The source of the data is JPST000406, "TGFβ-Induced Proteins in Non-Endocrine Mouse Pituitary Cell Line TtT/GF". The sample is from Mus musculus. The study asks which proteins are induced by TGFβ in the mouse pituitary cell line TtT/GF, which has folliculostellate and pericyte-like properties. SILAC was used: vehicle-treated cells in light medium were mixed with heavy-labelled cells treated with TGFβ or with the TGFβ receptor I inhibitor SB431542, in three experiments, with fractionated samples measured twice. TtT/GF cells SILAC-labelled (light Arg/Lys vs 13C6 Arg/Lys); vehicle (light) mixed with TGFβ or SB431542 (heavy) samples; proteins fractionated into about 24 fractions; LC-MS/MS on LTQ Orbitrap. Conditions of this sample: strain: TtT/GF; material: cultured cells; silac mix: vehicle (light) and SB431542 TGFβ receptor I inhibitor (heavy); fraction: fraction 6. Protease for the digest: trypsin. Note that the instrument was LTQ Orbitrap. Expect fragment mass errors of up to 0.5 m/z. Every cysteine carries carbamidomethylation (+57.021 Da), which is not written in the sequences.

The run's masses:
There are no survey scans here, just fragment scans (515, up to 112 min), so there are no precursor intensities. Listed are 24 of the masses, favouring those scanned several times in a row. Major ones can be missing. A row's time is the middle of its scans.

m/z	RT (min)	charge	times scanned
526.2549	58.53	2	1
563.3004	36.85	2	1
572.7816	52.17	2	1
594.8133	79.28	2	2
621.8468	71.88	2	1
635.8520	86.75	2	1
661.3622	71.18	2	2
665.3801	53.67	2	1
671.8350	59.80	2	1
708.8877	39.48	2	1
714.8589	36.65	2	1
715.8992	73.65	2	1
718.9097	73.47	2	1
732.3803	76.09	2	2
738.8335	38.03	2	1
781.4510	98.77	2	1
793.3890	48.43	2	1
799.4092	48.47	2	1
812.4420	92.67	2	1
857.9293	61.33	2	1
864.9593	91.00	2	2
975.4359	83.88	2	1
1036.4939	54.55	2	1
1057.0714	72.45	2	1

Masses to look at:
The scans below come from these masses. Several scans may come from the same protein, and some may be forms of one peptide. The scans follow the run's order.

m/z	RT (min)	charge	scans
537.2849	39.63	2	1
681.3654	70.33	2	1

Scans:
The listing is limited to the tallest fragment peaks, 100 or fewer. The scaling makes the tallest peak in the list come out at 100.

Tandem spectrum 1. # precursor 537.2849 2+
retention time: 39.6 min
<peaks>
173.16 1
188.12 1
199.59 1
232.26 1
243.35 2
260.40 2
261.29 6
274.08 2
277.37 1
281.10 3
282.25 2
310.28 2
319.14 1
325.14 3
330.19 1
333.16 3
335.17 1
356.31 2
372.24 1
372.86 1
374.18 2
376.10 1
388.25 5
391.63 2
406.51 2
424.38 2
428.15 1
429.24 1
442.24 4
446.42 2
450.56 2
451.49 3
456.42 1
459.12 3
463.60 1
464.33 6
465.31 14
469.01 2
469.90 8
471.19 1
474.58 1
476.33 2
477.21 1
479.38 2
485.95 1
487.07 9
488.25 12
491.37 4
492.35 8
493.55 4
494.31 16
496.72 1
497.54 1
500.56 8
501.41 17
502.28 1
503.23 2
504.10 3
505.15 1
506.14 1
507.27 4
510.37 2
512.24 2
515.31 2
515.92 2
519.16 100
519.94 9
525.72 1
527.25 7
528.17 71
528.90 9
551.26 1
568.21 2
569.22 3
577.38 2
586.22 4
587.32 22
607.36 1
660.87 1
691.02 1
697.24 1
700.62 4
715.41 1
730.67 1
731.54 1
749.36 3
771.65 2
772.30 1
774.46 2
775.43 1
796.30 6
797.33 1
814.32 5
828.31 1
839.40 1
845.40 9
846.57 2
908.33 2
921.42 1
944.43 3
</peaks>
Identified fragments: [(325.14, "y3"), (487.07, "b5"), (488.25, "y4"), (528.17, "parent-H2O++"), (586.22, "b6"), (587.32, "y5"), (749.36, "b7")]
Best hit: DGSNIVYTAK(+6)
Certainty: 99%

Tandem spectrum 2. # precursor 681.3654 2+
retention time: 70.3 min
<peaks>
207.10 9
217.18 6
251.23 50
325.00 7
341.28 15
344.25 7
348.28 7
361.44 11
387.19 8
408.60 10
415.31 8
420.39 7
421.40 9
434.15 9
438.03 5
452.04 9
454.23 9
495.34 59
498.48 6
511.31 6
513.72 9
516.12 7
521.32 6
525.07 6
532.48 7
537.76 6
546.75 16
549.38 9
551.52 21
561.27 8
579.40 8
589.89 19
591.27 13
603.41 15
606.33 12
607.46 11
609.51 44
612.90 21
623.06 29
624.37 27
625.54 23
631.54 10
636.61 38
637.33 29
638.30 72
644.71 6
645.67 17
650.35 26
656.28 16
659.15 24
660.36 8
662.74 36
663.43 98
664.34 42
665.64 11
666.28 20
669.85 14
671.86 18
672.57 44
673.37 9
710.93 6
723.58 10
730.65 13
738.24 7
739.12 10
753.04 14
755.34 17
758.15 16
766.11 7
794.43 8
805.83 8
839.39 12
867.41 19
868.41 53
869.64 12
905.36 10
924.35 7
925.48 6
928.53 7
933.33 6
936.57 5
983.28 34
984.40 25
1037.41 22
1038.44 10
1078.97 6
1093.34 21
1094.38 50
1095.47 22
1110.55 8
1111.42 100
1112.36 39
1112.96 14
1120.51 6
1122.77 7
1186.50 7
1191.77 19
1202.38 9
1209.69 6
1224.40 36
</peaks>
Identified fragments: [(207.10, "y2-NH3"), (251.23, "b2"), (325.00, "y3"), (438.03, "y4"), (495.34, "y5"), (612.90, "y11++"), (624.37, "y6"), (672.57, "parent-H2O++"), (755.34, "y7"), (867.41, "b7"), (868.41, "y8"), (924.35, "b8"), (983.28, "y9"), (984.40, "y9 M+1"), (1037.41, "b9"), (1038.44, "b9 M+1"), (1111.42, "y10"), (1112.36, "y10 M+1"), (1120.51, "b10-H2O"), (1209.69, "b11"), (1224.40, "y11")]
Best hit: HLQDLMEGLTAK(+6)
Certainty: 99%

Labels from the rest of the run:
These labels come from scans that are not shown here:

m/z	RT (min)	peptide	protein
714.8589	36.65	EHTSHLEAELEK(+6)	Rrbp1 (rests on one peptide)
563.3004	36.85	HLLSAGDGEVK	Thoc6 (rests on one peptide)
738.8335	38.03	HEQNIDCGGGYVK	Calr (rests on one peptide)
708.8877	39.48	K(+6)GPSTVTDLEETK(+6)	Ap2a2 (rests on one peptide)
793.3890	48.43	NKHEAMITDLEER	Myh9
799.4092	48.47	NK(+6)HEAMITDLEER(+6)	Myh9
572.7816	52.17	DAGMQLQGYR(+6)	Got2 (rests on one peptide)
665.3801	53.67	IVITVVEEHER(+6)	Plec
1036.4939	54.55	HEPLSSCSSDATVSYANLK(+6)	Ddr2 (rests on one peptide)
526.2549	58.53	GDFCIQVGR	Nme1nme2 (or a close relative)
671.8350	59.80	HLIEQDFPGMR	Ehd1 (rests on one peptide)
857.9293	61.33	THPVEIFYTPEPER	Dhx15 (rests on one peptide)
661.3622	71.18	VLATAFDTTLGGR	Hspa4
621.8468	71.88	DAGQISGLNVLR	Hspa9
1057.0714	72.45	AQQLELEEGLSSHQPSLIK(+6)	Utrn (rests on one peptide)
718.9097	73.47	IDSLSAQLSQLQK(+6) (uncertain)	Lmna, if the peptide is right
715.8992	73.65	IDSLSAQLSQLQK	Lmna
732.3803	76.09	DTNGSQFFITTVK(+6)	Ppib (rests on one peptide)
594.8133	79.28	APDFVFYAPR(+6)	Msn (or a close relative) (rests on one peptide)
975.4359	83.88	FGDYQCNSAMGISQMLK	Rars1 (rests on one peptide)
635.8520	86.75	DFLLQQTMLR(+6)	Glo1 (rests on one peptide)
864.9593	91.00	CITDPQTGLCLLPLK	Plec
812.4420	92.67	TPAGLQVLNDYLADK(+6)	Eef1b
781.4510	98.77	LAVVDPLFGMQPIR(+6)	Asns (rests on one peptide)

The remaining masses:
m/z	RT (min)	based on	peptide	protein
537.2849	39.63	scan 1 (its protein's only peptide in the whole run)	DGSNIVYTAK(+6)	Dnajb4 (rests on one peptide)
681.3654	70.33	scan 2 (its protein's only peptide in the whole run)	HLQDLMEGLTAK(+6)	Top1 (or a close relative) (rests on one peptide)